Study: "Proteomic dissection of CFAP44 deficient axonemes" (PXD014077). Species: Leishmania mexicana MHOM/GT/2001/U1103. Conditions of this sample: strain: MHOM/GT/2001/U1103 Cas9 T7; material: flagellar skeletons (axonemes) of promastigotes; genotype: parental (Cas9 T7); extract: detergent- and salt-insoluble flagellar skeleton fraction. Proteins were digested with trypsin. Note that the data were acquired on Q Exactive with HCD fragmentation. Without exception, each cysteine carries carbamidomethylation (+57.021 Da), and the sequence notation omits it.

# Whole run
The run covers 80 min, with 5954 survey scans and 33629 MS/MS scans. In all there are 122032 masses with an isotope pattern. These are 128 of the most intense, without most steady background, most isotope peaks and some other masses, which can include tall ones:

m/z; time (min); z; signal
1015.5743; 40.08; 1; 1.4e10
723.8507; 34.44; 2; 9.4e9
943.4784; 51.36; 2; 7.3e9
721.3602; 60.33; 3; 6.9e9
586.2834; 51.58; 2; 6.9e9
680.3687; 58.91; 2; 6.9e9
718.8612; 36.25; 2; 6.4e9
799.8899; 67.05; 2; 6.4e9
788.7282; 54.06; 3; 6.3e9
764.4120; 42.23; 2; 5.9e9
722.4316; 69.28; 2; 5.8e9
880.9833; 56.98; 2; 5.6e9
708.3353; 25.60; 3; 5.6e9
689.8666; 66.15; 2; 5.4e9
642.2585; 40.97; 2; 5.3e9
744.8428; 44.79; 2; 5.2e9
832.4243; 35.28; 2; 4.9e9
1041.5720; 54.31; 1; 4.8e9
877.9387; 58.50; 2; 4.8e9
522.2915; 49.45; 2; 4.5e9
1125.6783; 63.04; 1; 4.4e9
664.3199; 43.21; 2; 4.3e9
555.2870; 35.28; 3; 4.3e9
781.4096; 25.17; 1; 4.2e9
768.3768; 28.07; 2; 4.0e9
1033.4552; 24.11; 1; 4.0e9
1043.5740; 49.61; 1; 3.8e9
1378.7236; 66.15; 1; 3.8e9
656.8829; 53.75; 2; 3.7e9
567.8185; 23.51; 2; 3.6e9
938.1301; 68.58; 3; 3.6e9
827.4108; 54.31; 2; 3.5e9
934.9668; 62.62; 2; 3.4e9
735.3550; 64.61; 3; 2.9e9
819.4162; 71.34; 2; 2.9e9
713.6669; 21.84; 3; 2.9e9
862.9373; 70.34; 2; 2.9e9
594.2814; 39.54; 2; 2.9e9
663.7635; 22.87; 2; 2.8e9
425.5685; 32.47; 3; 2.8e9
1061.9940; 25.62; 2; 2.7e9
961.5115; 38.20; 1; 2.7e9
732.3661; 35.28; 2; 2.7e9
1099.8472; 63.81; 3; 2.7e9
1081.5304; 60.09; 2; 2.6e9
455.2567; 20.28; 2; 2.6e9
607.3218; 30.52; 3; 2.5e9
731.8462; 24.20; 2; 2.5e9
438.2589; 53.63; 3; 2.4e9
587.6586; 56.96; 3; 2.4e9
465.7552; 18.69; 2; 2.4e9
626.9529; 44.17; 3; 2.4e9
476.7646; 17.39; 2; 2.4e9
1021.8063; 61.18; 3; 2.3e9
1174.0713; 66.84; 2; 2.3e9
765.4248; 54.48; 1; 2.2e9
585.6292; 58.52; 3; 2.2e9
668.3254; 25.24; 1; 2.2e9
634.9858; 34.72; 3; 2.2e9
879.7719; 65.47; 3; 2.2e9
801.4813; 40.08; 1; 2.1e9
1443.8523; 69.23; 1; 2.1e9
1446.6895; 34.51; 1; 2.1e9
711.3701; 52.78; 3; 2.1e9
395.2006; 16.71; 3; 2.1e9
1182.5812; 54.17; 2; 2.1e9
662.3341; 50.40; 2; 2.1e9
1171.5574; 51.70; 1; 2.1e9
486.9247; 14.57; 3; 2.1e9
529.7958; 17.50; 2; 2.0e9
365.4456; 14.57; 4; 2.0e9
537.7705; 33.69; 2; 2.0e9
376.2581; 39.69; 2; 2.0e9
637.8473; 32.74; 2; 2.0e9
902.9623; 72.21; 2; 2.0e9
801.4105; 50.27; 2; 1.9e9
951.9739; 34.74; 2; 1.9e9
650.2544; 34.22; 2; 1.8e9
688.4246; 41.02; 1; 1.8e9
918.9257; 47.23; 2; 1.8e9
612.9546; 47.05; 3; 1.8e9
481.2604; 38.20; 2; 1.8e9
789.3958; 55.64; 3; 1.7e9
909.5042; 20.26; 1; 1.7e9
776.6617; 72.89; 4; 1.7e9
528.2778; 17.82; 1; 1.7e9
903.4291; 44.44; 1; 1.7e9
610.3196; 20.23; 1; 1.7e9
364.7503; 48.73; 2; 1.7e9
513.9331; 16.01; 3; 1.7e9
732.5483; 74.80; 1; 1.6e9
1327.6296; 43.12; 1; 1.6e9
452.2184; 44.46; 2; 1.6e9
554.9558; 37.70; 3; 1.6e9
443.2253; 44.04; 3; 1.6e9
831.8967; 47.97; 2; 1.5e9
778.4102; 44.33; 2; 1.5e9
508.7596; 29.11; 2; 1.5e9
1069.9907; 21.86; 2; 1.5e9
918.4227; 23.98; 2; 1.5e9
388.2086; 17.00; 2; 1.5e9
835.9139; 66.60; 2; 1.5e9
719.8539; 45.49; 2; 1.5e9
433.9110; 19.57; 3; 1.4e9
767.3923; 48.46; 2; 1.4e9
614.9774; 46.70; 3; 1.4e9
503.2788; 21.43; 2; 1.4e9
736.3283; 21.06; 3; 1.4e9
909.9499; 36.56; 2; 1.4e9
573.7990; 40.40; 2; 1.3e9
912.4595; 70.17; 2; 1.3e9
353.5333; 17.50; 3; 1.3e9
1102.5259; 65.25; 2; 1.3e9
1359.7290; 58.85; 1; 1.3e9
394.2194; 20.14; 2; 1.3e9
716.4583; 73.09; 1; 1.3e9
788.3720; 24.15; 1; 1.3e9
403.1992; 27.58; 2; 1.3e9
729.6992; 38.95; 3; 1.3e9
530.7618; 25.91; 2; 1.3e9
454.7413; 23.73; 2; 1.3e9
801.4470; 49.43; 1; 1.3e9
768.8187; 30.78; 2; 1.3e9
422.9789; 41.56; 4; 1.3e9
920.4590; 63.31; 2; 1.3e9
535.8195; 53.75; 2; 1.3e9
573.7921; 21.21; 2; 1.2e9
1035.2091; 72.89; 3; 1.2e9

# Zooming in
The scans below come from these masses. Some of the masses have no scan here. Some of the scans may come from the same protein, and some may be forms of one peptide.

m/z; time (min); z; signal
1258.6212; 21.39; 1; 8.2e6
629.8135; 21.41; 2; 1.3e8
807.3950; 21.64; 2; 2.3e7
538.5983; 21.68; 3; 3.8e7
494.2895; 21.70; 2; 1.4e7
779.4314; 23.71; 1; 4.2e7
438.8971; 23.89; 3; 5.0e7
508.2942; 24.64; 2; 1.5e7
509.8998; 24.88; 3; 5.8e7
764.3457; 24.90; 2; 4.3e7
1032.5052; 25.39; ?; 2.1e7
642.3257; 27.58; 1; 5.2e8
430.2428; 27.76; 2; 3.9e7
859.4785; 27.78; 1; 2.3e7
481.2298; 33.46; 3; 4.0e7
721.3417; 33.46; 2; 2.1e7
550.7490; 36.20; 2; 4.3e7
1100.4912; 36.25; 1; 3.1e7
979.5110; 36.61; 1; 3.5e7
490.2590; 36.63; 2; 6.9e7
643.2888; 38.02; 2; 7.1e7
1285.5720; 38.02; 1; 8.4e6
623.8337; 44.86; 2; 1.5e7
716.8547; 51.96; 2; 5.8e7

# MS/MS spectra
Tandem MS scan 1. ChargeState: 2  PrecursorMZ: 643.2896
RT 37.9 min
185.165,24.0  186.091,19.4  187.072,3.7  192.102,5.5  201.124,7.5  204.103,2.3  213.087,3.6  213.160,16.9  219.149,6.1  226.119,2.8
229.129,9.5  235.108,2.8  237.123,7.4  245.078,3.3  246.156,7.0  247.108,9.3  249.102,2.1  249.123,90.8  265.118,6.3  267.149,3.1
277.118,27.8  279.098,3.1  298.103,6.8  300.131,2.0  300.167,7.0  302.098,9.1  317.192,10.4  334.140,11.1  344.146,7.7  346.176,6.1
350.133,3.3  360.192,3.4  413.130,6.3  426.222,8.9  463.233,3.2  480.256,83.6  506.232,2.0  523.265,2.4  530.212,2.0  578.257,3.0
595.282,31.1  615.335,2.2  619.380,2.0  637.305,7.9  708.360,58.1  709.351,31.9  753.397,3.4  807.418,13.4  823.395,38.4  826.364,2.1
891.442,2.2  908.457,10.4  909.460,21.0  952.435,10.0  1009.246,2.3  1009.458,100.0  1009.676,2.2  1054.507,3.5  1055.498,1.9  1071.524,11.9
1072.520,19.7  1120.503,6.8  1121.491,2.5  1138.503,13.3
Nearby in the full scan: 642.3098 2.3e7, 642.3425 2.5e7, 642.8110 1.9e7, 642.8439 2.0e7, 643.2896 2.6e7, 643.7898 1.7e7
Assignments: y2 (246.156); y3 (317.192); y4 (480.256); y5 (595.282); y6 (708.360); y7 (823.395); y8 (952.435); y9 (1009.458); y10 (1138.503); b2 (277.118); b3 (334.140); y2-NH3 (229.129); y3-NH3 (300.167); y4-NH3 (463.233); y5-NH3 (578.257); y6-NH3++ (346.176); a2 (249.123); internal EG (187.072); internal YA (235.108); internal ED (245.078); internal DY (279.098); internal GED (302.098); internal DLD (344.146); internal DYA (350.133)
Call: FEGEDLDYAAR [very high, 99%]
Looks chimeric with: VLYTVANNYAR/2 at m/z 642.34, with b2 (213.160); y4 (523.265); y5 (637.305); y8 (908.457); y9 (1071.524)

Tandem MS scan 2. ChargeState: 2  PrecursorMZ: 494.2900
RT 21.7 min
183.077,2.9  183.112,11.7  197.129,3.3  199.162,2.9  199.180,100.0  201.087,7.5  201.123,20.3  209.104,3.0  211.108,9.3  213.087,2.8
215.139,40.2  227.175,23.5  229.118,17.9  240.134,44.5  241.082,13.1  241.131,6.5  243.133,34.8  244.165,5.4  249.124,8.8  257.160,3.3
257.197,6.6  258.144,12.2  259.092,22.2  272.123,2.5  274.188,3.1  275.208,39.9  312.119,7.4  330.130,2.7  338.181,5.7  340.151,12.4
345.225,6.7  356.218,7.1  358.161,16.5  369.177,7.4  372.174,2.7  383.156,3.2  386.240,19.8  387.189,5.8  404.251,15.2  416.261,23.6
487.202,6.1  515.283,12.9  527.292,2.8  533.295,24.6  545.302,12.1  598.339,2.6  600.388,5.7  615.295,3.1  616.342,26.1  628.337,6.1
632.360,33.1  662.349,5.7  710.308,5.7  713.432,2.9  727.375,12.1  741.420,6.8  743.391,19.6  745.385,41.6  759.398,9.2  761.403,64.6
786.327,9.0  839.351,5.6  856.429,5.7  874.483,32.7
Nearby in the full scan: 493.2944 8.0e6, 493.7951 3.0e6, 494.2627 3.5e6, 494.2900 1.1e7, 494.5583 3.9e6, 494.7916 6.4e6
Assignments: y2 (275.208); y3 (404.251); y4 (533.295); y5 (632.360); y6 (761.403); y7 (874.483); b2 (227.175); b3 (356.218); y2-H2O (257.197); y3-H2O (386.240); y4-H2O (515.283); y4-H2O++ (258.144); y6-H2O (743.391); a2 (199.180); internal EV-CO (201.123); internal EV-H2O (211.108); internal LE-CO (215.139); internal EV (229.118); internal EE-H2O (241.082); internal LE (243.133); internal EE (259.092); internal EVE-H2O (340.151); internal EVE (358.161); internal EEK-H2O (369.177); internal EEK (387.189); internal EVEE (487.202)
Call: LLEVEEKK [very high, 99%]

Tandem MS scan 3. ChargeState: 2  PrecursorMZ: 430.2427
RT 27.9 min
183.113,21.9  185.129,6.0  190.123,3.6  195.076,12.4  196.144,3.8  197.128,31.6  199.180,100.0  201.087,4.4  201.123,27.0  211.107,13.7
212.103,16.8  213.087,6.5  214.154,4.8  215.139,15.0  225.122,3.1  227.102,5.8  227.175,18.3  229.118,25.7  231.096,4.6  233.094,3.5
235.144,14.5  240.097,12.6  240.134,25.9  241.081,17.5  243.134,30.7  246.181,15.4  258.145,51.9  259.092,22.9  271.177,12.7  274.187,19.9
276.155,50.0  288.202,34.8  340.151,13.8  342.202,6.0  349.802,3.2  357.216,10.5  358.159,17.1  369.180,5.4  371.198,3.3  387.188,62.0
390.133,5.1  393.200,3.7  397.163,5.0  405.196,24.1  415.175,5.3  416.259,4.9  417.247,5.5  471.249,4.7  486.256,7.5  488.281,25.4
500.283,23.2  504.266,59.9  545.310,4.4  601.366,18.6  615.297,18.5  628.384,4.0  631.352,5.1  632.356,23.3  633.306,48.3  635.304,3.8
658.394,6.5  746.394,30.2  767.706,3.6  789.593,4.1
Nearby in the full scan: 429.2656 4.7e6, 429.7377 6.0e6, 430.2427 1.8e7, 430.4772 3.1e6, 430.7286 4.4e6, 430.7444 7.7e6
Against scan 2, this peptide measures about 128.09 Da lighter. The peaks in common include that scan's b2. Moved by the same mass: that scan's y3 to 276.155 (y2 here), y4 to 405.196 (y3 here), y5 to 504.266 (y4 here), y6 to 633.306 (y5 here), y7 to 746.394 (y6 here).
Assignments: y2 (276.155); y3 (405.196); y4 (504.266); y5 (633.306); y6 (746.394); b2 (227.175); y2-H2O (258.145); y3-H2O (387.188); y4-H2O (486.256); y5-H2O (615.297); a2 (199.180); internal EV-CO (201.123); internal EV-H2O (211.107); internal LE-CO (215.139); internal LE-H2O (225.122); internal EV (229.118); internal EE-CO (231.096); internal EE-H2O (241.081); internal LE (243.134); internal EE (259.092); internal EVE-H2O (340.151); internal LEV (342.202); internal EVE (358.159)
Call: LLEVEEK [high, 85%]; other [very low, 15%]

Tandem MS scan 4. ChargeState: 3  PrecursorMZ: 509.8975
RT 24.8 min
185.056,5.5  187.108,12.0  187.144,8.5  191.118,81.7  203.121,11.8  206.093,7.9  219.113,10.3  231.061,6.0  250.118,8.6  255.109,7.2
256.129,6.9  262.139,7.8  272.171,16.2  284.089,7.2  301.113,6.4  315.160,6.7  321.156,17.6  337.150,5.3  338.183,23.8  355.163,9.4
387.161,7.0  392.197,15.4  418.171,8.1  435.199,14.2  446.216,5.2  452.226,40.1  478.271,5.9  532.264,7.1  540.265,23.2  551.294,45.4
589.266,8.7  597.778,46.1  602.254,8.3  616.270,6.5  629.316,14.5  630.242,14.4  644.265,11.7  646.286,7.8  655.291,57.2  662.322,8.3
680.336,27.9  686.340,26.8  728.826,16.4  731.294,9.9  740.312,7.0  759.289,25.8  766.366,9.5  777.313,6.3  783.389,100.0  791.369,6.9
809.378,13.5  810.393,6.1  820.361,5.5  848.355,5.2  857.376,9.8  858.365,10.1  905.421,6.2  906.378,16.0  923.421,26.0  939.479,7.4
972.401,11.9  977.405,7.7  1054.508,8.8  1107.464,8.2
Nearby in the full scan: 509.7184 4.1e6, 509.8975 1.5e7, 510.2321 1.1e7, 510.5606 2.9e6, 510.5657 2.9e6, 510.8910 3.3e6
Assignments: y2 (338.183); y3 (452.226); y4 (551.294); y5 (680.336); y6 (809.378); y7 (923.421); y8++ (540.265); y9++ (597.778); y10++ (655.291); y11++ (728.826); b2 (219.113); b7 (848.355); b8 (977.405); y2-NH3 (321.156); y3-NH3 (435.199); y5-H2O (662.322); y6-H2O (791.369); y9-NH3++ (589.266); y10-H2O++ (646.286); a2 (191.118); a7 (820.361); internal DD (231.061); internal DDR (387.161)
Call: AFDDRNEEVNYR [very high, 99%]

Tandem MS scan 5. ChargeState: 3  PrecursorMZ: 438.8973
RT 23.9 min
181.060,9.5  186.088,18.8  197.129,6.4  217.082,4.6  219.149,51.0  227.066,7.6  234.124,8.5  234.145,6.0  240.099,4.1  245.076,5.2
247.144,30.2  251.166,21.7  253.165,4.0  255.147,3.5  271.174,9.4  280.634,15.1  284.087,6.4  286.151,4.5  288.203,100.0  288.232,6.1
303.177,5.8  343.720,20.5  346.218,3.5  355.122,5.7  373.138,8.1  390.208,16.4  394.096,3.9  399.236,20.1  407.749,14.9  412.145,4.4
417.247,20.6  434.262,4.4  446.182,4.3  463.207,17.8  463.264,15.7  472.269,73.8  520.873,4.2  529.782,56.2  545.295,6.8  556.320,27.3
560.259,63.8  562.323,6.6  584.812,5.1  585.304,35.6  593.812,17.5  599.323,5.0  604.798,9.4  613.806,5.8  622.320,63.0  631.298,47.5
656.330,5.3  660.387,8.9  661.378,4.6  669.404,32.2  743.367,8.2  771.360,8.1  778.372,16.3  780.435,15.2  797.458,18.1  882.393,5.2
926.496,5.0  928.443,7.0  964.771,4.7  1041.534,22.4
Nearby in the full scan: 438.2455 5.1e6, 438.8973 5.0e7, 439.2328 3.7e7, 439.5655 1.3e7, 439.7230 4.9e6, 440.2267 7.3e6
Assignments: y2 (288.203); y3 (417.247); y5++ (343.720); y6++ (407.749); y7++ (472.269); y8++ (529.782); y9++ (593.812); y10++ (622.320); y2-NH3 (271.174); y3-H2O (399.236); y4-NH3 (556.320); y5-NH3 (669.404); y6-NH3 (797.458); y7-NH3 (926.496); y7-H2O++ (463.264); y8-NH3 (1041.534); y9-H2O++ (584.812); y9-NH3++ (585.304); y10-NH3++ (613.806); b3-NH3 (240.099); b4-NH3 (355.122); internal GQ (186.088); internal DE-CO (217.082); internal DE-H2O (227.066); internal DE (245.076); internal RE (286.151)
Call: AGQDEQLRELR [very high, 99%]

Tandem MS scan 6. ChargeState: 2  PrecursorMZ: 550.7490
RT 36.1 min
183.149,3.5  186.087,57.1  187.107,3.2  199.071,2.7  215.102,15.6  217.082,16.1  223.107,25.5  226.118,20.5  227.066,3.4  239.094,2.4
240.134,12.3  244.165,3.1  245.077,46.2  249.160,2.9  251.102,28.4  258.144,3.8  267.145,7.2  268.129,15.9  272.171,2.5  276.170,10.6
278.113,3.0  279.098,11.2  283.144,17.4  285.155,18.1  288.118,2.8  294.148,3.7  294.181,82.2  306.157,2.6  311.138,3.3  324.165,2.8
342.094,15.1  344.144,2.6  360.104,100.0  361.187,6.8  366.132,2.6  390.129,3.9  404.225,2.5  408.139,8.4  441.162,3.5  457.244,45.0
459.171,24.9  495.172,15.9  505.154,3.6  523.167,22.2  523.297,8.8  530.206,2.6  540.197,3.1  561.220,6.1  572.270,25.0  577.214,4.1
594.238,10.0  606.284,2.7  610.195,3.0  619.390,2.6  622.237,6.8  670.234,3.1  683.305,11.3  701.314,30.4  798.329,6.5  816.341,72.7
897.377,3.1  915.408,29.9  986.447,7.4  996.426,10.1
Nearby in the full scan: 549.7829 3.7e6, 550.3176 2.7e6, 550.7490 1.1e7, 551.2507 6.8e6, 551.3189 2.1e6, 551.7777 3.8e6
Assignments: y2 (294.181); y3 (457.244); y4 (572.270); y5 (701.314); y6 (816.341); y7 (915.408); y8 (986.447); b2 (186.087); b3 (285.155); y2-H2O (276.170); y5-H2O (683.305); y6-H2O (798.329); b3-H2O (267.145); b3-NH3 (268.129); internal VD-CO (187.107); internal VD (215.102); internal DE-CO (217.082); internal DE-H2O (227.066); internal DE (245.077); internal DY-CO (251.102); internal DY (279.098); internal YF-CO (283.144); internal YF (311.138); internal DED-H2O (342.094); internal VDE (344.144); internal DED (360.104); internal EDY-H2O (390.129); internal EDY (408.139); internal VDED (459.171); internal DEDY (523.167)
Call: NAVDEDYFK [very high, 99%]

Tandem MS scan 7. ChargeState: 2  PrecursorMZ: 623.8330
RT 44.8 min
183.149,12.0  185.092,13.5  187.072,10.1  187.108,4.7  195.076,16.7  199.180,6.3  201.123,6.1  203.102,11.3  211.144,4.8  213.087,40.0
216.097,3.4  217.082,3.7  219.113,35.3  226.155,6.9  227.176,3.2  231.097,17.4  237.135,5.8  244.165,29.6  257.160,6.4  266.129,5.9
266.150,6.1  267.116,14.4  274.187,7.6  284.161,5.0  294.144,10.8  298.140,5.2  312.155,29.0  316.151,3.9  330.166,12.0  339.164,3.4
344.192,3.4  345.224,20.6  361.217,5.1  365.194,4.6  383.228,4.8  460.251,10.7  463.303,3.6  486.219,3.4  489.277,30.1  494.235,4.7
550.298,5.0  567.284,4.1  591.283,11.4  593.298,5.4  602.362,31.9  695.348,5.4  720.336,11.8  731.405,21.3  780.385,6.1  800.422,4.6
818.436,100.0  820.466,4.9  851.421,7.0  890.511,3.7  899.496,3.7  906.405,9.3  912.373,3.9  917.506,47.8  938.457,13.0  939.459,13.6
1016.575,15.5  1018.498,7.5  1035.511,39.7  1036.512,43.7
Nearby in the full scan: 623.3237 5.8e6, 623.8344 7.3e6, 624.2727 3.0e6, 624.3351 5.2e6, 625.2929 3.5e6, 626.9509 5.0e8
Assignments: y2 (274.187); y3 (361.217); y5 (489.277); y6 (602.362); y7 (731.405); y8 (818.436); y9 (917.506); y10 (1016.575); b2 (231.097); b3 (330.166); y2-NH3 (257.160); y3-NH3 (344.192); y8-H2O (800.422); y9-H2O (899.496); b2-H2O (213.087); b3-H2O (312.155); a2 (203.102); internal VS (187.108); internal TV (201.123); internal GAS (216.097); internal SE (217.082); internal VSE-H2O (298.140); internal VSE (316.151)
Call: ETVVSELGASVR [very high, 99%]
Looks chimeric with: LPPSATEVFER/2 at m/z 623.33, with b2 (211.144); y4 (550.298); y6 (780.385); y7 (851.421); y8 (938.457); y9 (1035.511)

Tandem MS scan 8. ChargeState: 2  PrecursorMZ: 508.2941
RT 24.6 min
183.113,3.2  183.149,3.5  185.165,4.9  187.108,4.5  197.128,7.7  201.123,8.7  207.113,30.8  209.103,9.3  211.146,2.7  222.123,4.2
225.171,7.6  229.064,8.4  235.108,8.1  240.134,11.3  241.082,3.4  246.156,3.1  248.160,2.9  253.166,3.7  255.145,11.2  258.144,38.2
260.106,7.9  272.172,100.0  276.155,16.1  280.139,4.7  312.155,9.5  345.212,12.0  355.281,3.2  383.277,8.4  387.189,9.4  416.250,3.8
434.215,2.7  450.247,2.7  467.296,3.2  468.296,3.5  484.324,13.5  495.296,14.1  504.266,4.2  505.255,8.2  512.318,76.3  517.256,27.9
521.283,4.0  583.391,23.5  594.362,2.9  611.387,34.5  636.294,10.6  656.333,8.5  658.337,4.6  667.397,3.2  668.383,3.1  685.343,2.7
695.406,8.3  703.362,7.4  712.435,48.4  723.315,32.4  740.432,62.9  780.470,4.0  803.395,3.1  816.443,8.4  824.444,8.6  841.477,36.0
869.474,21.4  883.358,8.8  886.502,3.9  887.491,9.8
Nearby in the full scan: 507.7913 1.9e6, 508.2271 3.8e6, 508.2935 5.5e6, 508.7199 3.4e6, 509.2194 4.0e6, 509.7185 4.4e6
Relative to scan 3, this peptide measures about 156.10 Da heavier. The peaks in common include scan 3's y2 and y4. Moved by the same mass: that scan's b2 to 383.277 (b3 here).
Assignments: y2 (276.155); y4 (504.266); b3 (383.277); b4 (512.318); b5 (611.387); b6 (740.432); b7 (869.474); y2-H2O (258.144); y3-H2O (387.189); b2-NH3 (253.166); b4-NH3 (495.296); b5-NH3 (594.362); a3 (355.281); a4 (484.324); a5 (583.391); a6 (712.435); a7 (841.477)
Call: RLLEVEEK [moderate, 80%]; other [very low, 20%]

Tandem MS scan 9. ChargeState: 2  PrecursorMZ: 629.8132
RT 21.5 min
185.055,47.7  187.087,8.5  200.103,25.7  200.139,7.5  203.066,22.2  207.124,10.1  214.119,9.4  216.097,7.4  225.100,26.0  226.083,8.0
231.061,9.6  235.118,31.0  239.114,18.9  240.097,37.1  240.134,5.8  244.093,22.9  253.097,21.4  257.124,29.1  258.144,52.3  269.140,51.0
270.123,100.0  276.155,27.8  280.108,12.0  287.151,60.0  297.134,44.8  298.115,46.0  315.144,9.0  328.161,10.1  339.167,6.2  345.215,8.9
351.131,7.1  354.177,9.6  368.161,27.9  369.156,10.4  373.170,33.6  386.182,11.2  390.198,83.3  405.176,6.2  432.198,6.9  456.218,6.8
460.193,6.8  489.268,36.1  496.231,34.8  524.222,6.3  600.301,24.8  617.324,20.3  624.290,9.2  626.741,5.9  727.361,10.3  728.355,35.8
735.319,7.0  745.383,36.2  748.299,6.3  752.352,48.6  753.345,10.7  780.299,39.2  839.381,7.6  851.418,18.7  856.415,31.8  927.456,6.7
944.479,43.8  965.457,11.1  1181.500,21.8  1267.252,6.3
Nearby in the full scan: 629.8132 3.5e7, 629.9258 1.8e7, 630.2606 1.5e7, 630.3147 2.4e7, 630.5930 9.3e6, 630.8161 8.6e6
Assignments: y2 (276.155); y3 (390.198); y4 (489.268); y5 (617.324); y6 (745.383); y8 (944.479); b2 (315.144); b3 (386.182); y2-H2O (258.144); y3-NH3 (373.170); y5-NH3 (600.301); y6-NH3 (728.355); y7-NH3 (856.415); y8-NH3 (927.456); b2-H2O (297.134); b2-NH3 (298.115); b3-NH3 (369.156); b4-H2O (496.231); b5-H2O (624.290); b6-H2O (752.352); b7-H2O (851.418); b8-H2O (965.457); a2 (287.151); internal AQ (200.103); internal VN (214.119); internal NE-CO (216.097); internal NE-H2O (226.083); internal NE (244.093); internal QQ (257.124); internal AQQ (328.161); internal AQQQ (456.218)
Call: QWAQQQVNEK [very high, 99%]

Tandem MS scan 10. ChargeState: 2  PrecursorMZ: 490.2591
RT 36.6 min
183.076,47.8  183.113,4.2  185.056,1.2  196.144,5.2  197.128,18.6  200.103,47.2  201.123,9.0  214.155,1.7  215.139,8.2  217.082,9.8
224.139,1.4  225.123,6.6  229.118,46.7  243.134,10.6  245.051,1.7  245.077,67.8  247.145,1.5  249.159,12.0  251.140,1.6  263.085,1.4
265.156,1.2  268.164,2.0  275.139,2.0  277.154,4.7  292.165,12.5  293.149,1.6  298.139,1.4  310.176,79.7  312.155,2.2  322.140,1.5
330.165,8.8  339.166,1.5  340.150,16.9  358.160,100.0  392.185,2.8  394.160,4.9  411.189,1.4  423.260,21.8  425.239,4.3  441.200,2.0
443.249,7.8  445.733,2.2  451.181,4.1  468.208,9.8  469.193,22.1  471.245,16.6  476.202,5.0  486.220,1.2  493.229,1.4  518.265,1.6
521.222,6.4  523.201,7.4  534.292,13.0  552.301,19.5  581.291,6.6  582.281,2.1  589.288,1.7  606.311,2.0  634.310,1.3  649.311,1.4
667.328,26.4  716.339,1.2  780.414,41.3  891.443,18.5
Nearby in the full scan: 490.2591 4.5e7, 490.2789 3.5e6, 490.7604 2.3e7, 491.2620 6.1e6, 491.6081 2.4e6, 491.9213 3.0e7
Assignments: y2 (310.176); y3 (423.260); y4 (552.301); y5 (667.328); y6 (780.414); b2 (200.103); y2-H2O (292.165); y2-NH3 (293.149); y4-H2O (534.292); y5-H2O (649.311); y7-NH3 (891.443); y7-H2O++ (445.733); b2-NH3 (183.076); b4-NH3 (411.189); internal LD-CO (201.123); internal EL-CO (215.139); internal DE-CO (217.082); internal EL-H2O (225.123); internal LD (229.118); internal EL (243.134); internal DE (245.077); internal LY-CO (249.159); internal LY (277.154); internal LDE-H2O (340.150); internal LDE (358.160); internal LDEL (471.245); internal QLDE (486.220); internal DELY (521.222)
Call: AQLDELYK [very high, 99%]

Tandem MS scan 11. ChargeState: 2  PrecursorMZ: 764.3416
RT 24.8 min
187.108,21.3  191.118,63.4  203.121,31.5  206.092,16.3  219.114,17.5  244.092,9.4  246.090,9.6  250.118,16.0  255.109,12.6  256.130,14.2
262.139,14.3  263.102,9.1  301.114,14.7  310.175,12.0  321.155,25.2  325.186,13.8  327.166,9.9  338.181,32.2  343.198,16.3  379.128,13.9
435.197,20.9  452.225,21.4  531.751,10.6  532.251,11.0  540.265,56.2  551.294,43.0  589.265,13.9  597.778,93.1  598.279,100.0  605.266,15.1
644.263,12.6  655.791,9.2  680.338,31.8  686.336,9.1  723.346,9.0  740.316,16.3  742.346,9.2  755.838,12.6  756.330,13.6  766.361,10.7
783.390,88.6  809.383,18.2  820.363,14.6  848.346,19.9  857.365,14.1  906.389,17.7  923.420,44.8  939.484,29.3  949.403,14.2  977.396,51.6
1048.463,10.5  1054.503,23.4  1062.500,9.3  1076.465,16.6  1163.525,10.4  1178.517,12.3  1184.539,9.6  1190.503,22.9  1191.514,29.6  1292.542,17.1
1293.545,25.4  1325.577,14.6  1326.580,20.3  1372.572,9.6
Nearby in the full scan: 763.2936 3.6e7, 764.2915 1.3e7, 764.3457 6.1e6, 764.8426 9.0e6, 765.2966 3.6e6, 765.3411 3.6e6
The same neutral mass as scan 4, at another charge and at about the same time. Recurring here: that scan's y2, y3, y4, y5, y6, y7, y8++ and y9++.
Assignments: y2 (338.181); y3 (452.225); y4 (551.294); y5 (680.338); y6 (809.383); y7 (923.420); y8++ (540.265); y9++ (597.778); b2 (219.114); b5 (605.266); b7 (848.346); b8 (977.396); b9 (1076.465); b10 (1190.503); y2-NH3 (321.155); y3-NH3 (435.197); y7-NH3 (906.389); y8-NH3 (1062.500); y8-NH3++ (531.751); y9-NH3++ (589.265); y10-NH3 (1292.542); a2 (191.118); a7 (820.363); a8 (949.403); a9 (1048.463); parent-NH3++ (755.838); internal NE (244.092); internal FD (263.102); y8-NH3++ 13C (532.251); y9++ 13C (598.279); b10 13C (1191.514); y10-NH3 13C (1293.545)
Call: AFDDRNEEVNYR [very high, 99%]

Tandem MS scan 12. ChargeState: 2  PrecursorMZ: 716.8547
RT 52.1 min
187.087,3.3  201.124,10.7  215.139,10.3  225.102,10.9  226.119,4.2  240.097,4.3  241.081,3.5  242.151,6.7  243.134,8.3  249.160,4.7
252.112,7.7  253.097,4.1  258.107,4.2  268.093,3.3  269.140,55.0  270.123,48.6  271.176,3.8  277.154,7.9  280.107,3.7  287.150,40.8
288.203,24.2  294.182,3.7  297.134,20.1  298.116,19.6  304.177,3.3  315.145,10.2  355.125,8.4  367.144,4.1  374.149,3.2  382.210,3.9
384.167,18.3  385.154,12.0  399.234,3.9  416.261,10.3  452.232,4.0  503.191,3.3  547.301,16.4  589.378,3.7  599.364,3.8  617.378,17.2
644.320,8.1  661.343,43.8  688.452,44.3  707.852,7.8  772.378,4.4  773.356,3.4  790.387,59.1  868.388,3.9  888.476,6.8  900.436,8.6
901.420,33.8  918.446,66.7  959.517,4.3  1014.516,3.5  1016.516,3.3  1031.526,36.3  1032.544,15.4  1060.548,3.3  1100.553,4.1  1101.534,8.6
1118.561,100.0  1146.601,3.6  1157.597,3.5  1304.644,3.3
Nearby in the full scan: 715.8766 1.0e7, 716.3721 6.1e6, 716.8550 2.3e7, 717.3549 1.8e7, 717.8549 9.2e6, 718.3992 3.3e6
Assignments: y2 (288.203); y3 (416.261); y4 (547.301); y5 (661.343); y6 (790.387); y7 (918.446); y8 (1031.526); y9 (1118.561); y10 (1304.644); b2 (315.145); y2-NH3 (271.176); y3-NH3 (399.234); y5-NH3 (644.320); y6-NH3 (773.356); y7-H2O (900.436); y7-NH3 (901.420); y9-H2O (1100.553); y9-NH3 (1101.534); b2-H2O (297.134); b2-NH3 (298.116); b3-H2O (384.167); b3-NH3 (385.154); b7-H2O (868.388); a2 (287.150); parent-H2O++ (707.852); internal SL (201.124); internal QE-H2O (240.097); internal LQ (242.151); internal QE (258.107); internal NMQ (374.149); internal QENM (503.191)
Call: QWSLQENMQLR [very high, 99%]

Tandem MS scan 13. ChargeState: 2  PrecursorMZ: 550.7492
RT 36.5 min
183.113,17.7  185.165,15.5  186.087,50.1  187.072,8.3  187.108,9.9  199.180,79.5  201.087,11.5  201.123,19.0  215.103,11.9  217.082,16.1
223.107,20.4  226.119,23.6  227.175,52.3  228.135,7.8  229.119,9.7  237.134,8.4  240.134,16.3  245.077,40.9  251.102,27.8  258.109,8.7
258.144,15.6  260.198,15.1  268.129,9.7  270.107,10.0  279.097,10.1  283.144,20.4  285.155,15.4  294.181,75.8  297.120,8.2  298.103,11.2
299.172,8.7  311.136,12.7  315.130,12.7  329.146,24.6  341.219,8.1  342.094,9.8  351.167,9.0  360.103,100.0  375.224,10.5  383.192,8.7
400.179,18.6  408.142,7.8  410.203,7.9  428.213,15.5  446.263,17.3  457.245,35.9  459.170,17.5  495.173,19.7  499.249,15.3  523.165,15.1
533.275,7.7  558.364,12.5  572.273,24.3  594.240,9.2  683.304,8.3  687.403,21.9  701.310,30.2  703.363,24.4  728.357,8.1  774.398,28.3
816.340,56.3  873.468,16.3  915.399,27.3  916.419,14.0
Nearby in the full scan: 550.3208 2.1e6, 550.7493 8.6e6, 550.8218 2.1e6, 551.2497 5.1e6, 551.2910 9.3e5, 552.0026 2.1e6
The same precursor as scan 6 and at about the same time. Recurring here: scan 6's b2, b3, y2, y3, y4, y5, y6 and y7.
Assignments: y2 (294.181); y3 (457.245); y4 (572.273); y5 (701.310); y6 (816.340); y7 (915.399); b2 (186.087); b3 (285.155); b4 (400.179); y5-H2O (683.304); b3-NH3 (268.129); internal DED-H2O (342.094); internal DED (360.103); internal EDY (408.142); internal VDED (459.170); internal DEDY (523.165)
Call: NAVDEDYFK [very high, 99%]

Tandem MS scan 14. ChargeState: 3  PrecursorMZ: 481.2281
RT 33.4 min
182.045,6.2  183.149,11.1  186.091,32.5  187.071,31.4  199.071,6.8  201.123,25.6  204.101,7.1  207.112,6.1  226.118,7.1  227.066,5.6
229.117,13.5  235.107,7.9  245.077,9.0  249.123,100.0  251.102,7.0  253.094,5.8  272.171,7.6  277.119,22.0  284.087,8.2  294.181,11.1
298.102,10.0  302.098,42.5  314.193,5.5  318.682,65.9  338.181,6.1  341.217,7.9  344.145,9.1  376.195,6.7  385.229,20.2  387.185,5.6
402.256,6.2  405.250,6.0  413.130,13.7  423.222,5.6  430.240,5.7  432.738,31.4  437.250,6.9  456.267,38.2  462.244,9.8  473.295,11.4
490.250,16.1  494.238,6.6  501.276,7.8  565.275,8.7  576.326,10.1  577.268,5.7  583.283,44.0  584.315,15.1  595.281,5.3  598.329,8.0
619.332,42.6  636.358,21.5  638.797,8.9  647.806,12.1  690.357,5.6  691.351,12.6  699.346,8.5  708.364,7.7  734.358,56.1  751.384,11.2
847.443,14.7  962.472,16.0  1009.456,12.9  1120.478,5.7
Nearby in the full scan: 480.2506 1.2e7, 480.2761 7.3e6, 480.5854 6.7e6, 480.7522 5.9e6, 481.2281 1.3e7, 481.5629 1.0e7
Compared with scan 1, the neutral mass is about 156.10 Da heavier. The peaks in common include scan 1's b2. Moved by the same mass: that scan's y2 to 402.256 (y3 here), y3 to 473.295 (y4 here), y4 to 636.358 (y5 here), y5 to 751.384 (y6 here).
Assignments: y3 (402.256); y4 (473.295); y5 (636.358); y5++ (318.682); y6 (751.384); y6++ (376.195); y7++ (432.738); y8++ (490.250); y10++ (583.283); y11++ (647.806); b2 (277.119); y2-NH3 (314.193); y3-NH3 (385.229); y4-NH3 (456.267); y5-NH3 (619.332); y6-NH3 (734.358); y7-NH3 (847.443); y8-NH3 (962.472); y11-H2O++ (638.797); a2 (249.123); internal EG (187.071); internal DL-CO (201.123); internal YA-CO (207.112); internal ED-H2O (227.066); internal DL (229.117); internal YA (235.107); internal ED (245.077); internal GED-H2O (284.087); internal GED (302.098); internal DLD (344.145); internal YAAR (462.244)
Call: FEGEDLDYAARR [very high, 99%]

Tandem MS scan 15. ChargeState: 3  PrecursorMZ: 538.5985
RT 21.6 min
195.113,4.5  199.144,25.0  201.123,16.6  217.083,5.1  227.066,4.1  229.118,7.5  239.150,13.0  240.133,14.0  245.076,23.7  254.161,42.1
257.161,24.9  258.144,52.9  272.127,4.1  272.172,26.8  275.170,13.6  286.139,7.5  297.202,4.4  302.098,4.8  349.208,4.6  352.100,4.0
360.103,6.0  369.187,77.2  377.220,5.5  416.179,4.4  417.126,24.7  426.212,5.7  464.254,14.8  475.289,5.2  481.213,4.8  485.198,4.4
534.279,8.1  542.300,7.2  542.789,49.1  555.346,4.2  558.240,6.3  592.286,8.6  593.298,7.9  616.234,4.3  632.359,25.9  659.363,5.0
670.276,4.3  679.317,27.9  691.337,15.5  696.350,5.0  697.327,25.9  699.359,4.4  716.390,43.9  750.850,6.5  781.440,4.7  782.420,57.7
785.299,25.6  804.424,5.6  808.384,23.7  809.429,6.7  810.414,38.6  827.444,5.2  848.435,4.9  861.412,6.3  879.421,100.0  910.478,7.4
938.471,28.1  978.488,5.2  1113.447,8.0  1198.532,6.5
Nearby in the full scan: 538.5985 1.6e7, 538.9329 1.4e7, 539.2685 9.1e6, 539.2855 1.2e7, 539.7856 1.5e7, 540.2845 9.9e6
Assignments: y2 (275.170); y4 (475.289); y6 (659.363); y7 (716.390); y10++ (542.789); y14++ (750.850); b3 (286.139); y2-H2O (257.161); y7-NH3 (699.359); y10-NH3++ (534.279); a3 (258.144)
Call: IGDEDPRN(deam)GPSSLQK [moderate, 75%]; other [very low, 25%]

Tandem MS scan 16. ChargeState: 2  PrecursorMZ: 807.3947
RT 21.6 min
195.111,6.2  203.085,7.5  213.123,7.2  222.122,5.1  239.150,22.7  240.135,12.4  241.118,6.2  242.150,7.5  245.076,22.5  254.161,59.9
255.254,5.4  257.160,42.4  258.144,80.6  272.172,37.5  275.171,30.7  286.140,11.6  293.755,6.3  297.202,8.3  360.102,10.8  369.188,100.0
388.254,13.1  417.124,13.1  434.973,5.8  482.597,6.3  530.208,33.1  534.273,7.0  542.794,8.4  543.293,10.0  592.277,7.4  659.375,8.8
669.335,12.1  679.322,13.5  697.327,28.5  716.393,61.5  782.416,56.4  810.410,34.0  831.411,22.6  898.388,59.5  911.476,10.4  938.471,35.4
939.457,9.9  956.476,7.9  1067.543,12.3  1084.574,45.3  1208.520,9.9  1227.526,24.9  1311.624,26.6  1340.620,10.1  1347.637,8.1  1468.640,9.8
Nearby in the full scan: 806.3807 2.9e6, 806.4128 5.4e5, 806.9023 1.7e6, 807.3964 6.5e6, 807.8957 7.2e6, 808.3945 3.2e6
Assignments: y2 (275.171); y3 (388.254); y6 (659.375); y7 (716.393); y8 (831.411); y10 (1084.574); y10++ (542.794); b3 (286.140); b5 (530.208); b8 (898.388); y2-H2O (257.160); y10-NH3 (1067.543); y10-NH3++ (534.273); y12-NH3 (1311.624); b12-H2O (1208.520); a3 (258.144); internal DED (360.102); internal DPR (369.188); internal GDED (417.124); y10++ 13C (543.293)
Call: IGDEDPRN(deam)GPSSLQK [high, 95%]

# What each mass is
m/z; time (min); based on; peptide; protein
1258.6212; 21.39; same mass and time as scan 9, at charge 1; QWAQQQVNEK; Flagellar protofilament ribbon protein-like protein (E9ANC9)
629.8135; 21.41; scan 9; QWAQQQVNEK; Flagellar protofilament ribbon protein-like protein (E9ANC9)
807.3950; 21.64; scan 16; IGDEDPRN(deam)GPSSLQK; Flagellar protofilament ribbon protein-like protein (E9ANC9)
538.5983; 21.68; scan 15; IGDEDPRN(deam)GPSSLQK (uncertain); Flagellar protofilament ribbon protein-like protein (E9ANC9), if the peptide is right
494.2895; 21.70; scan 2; LLEVEEKK; Flagellar protofilament ribbon protein-like protein (E9ANC9)
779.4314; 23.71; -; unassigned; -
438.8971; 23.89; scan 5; AGQDEQLRELR; Flagellar protofilament ribbon protein-like protein (E9ANC9)
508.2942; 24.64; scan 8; RLLEVEEK (uncertain); Flagellar protofilament ribbon protein-like protein (E9ANC9), if the peptide is right
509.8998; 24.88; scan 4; AFDDRNEEVNYR; Flagellar protofilament ribbon protein-like protein (E9ANC9)
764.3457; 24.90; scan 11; AFDDRNEEVNYR; Flagellar protofilament ribbon protein-like protein (E9ANC9)
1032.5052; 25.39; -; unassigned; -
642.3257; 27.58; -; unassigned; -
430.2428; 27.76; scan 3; LLEVEEK; Flagellar protofilament ribbon protein-like protein (E9ANC9)
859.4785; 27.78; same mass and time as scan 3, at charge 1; LLEVEEK; Flagellar protofilament ribbon protein-like protein (E9ANC9)
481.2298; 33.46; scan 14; FEGEDLDYAARR; Flagellar protofilament ribbon protein-like protein (E9ANC9)
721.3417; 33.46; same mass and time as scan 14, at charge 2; FEGEDLDYAARR; Flagellar protofilament ribbon protein-like protein (E9ANC9)
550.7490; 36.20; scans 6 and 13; NAVDEDYFK; Flagellar protofilament ribbon protein-like protein (E9ANC9)
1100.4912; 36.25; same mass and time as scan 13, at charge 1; NAVDEDYFK; Flagellar protofilament ribbon protein-like protein (E9ANC9)
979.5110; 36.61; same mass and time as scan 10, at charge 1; AQLDELYK; Flagellar protofilament ribbon protein-like protein (E9ANC9)
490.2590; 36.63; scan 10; AQLDELYK; Flagellar protofilament ribbon protein-like protein (E9ANC9)
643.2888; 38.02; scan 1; FEGEDLDYAAR; Flagellar protofilament ribbon protein-like protein (E9ANC9)
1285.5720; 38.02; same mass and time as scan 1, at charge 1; FEGEDLDYAAR; Flagellar protofilament ribbon protein-like protein (E9ANC9)
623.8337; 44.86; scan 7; ETVVSELGASVR; Flagellar protofilament ribbon protein-like protein (E9ANC9)
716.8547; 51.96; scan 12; QWSLQENMQLR; Flagellar protofilament ribbon protein-like protein (E9ANC9)

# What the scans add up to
- Scans 1, 2, 3, 4, 5, 6, 7, 9, 10, 11, 12, 13, 14 and 16: 12 peptides of Flagellar protofilament ribbon protein-like protein (LMXM_10_1190, E9ANC9). These scans cover residues 149-175, 184-193, 206-217, 279-290, 307-317, 321-339 and 375-391 of its 397 residues. Scans 8 and 15 may belong here too.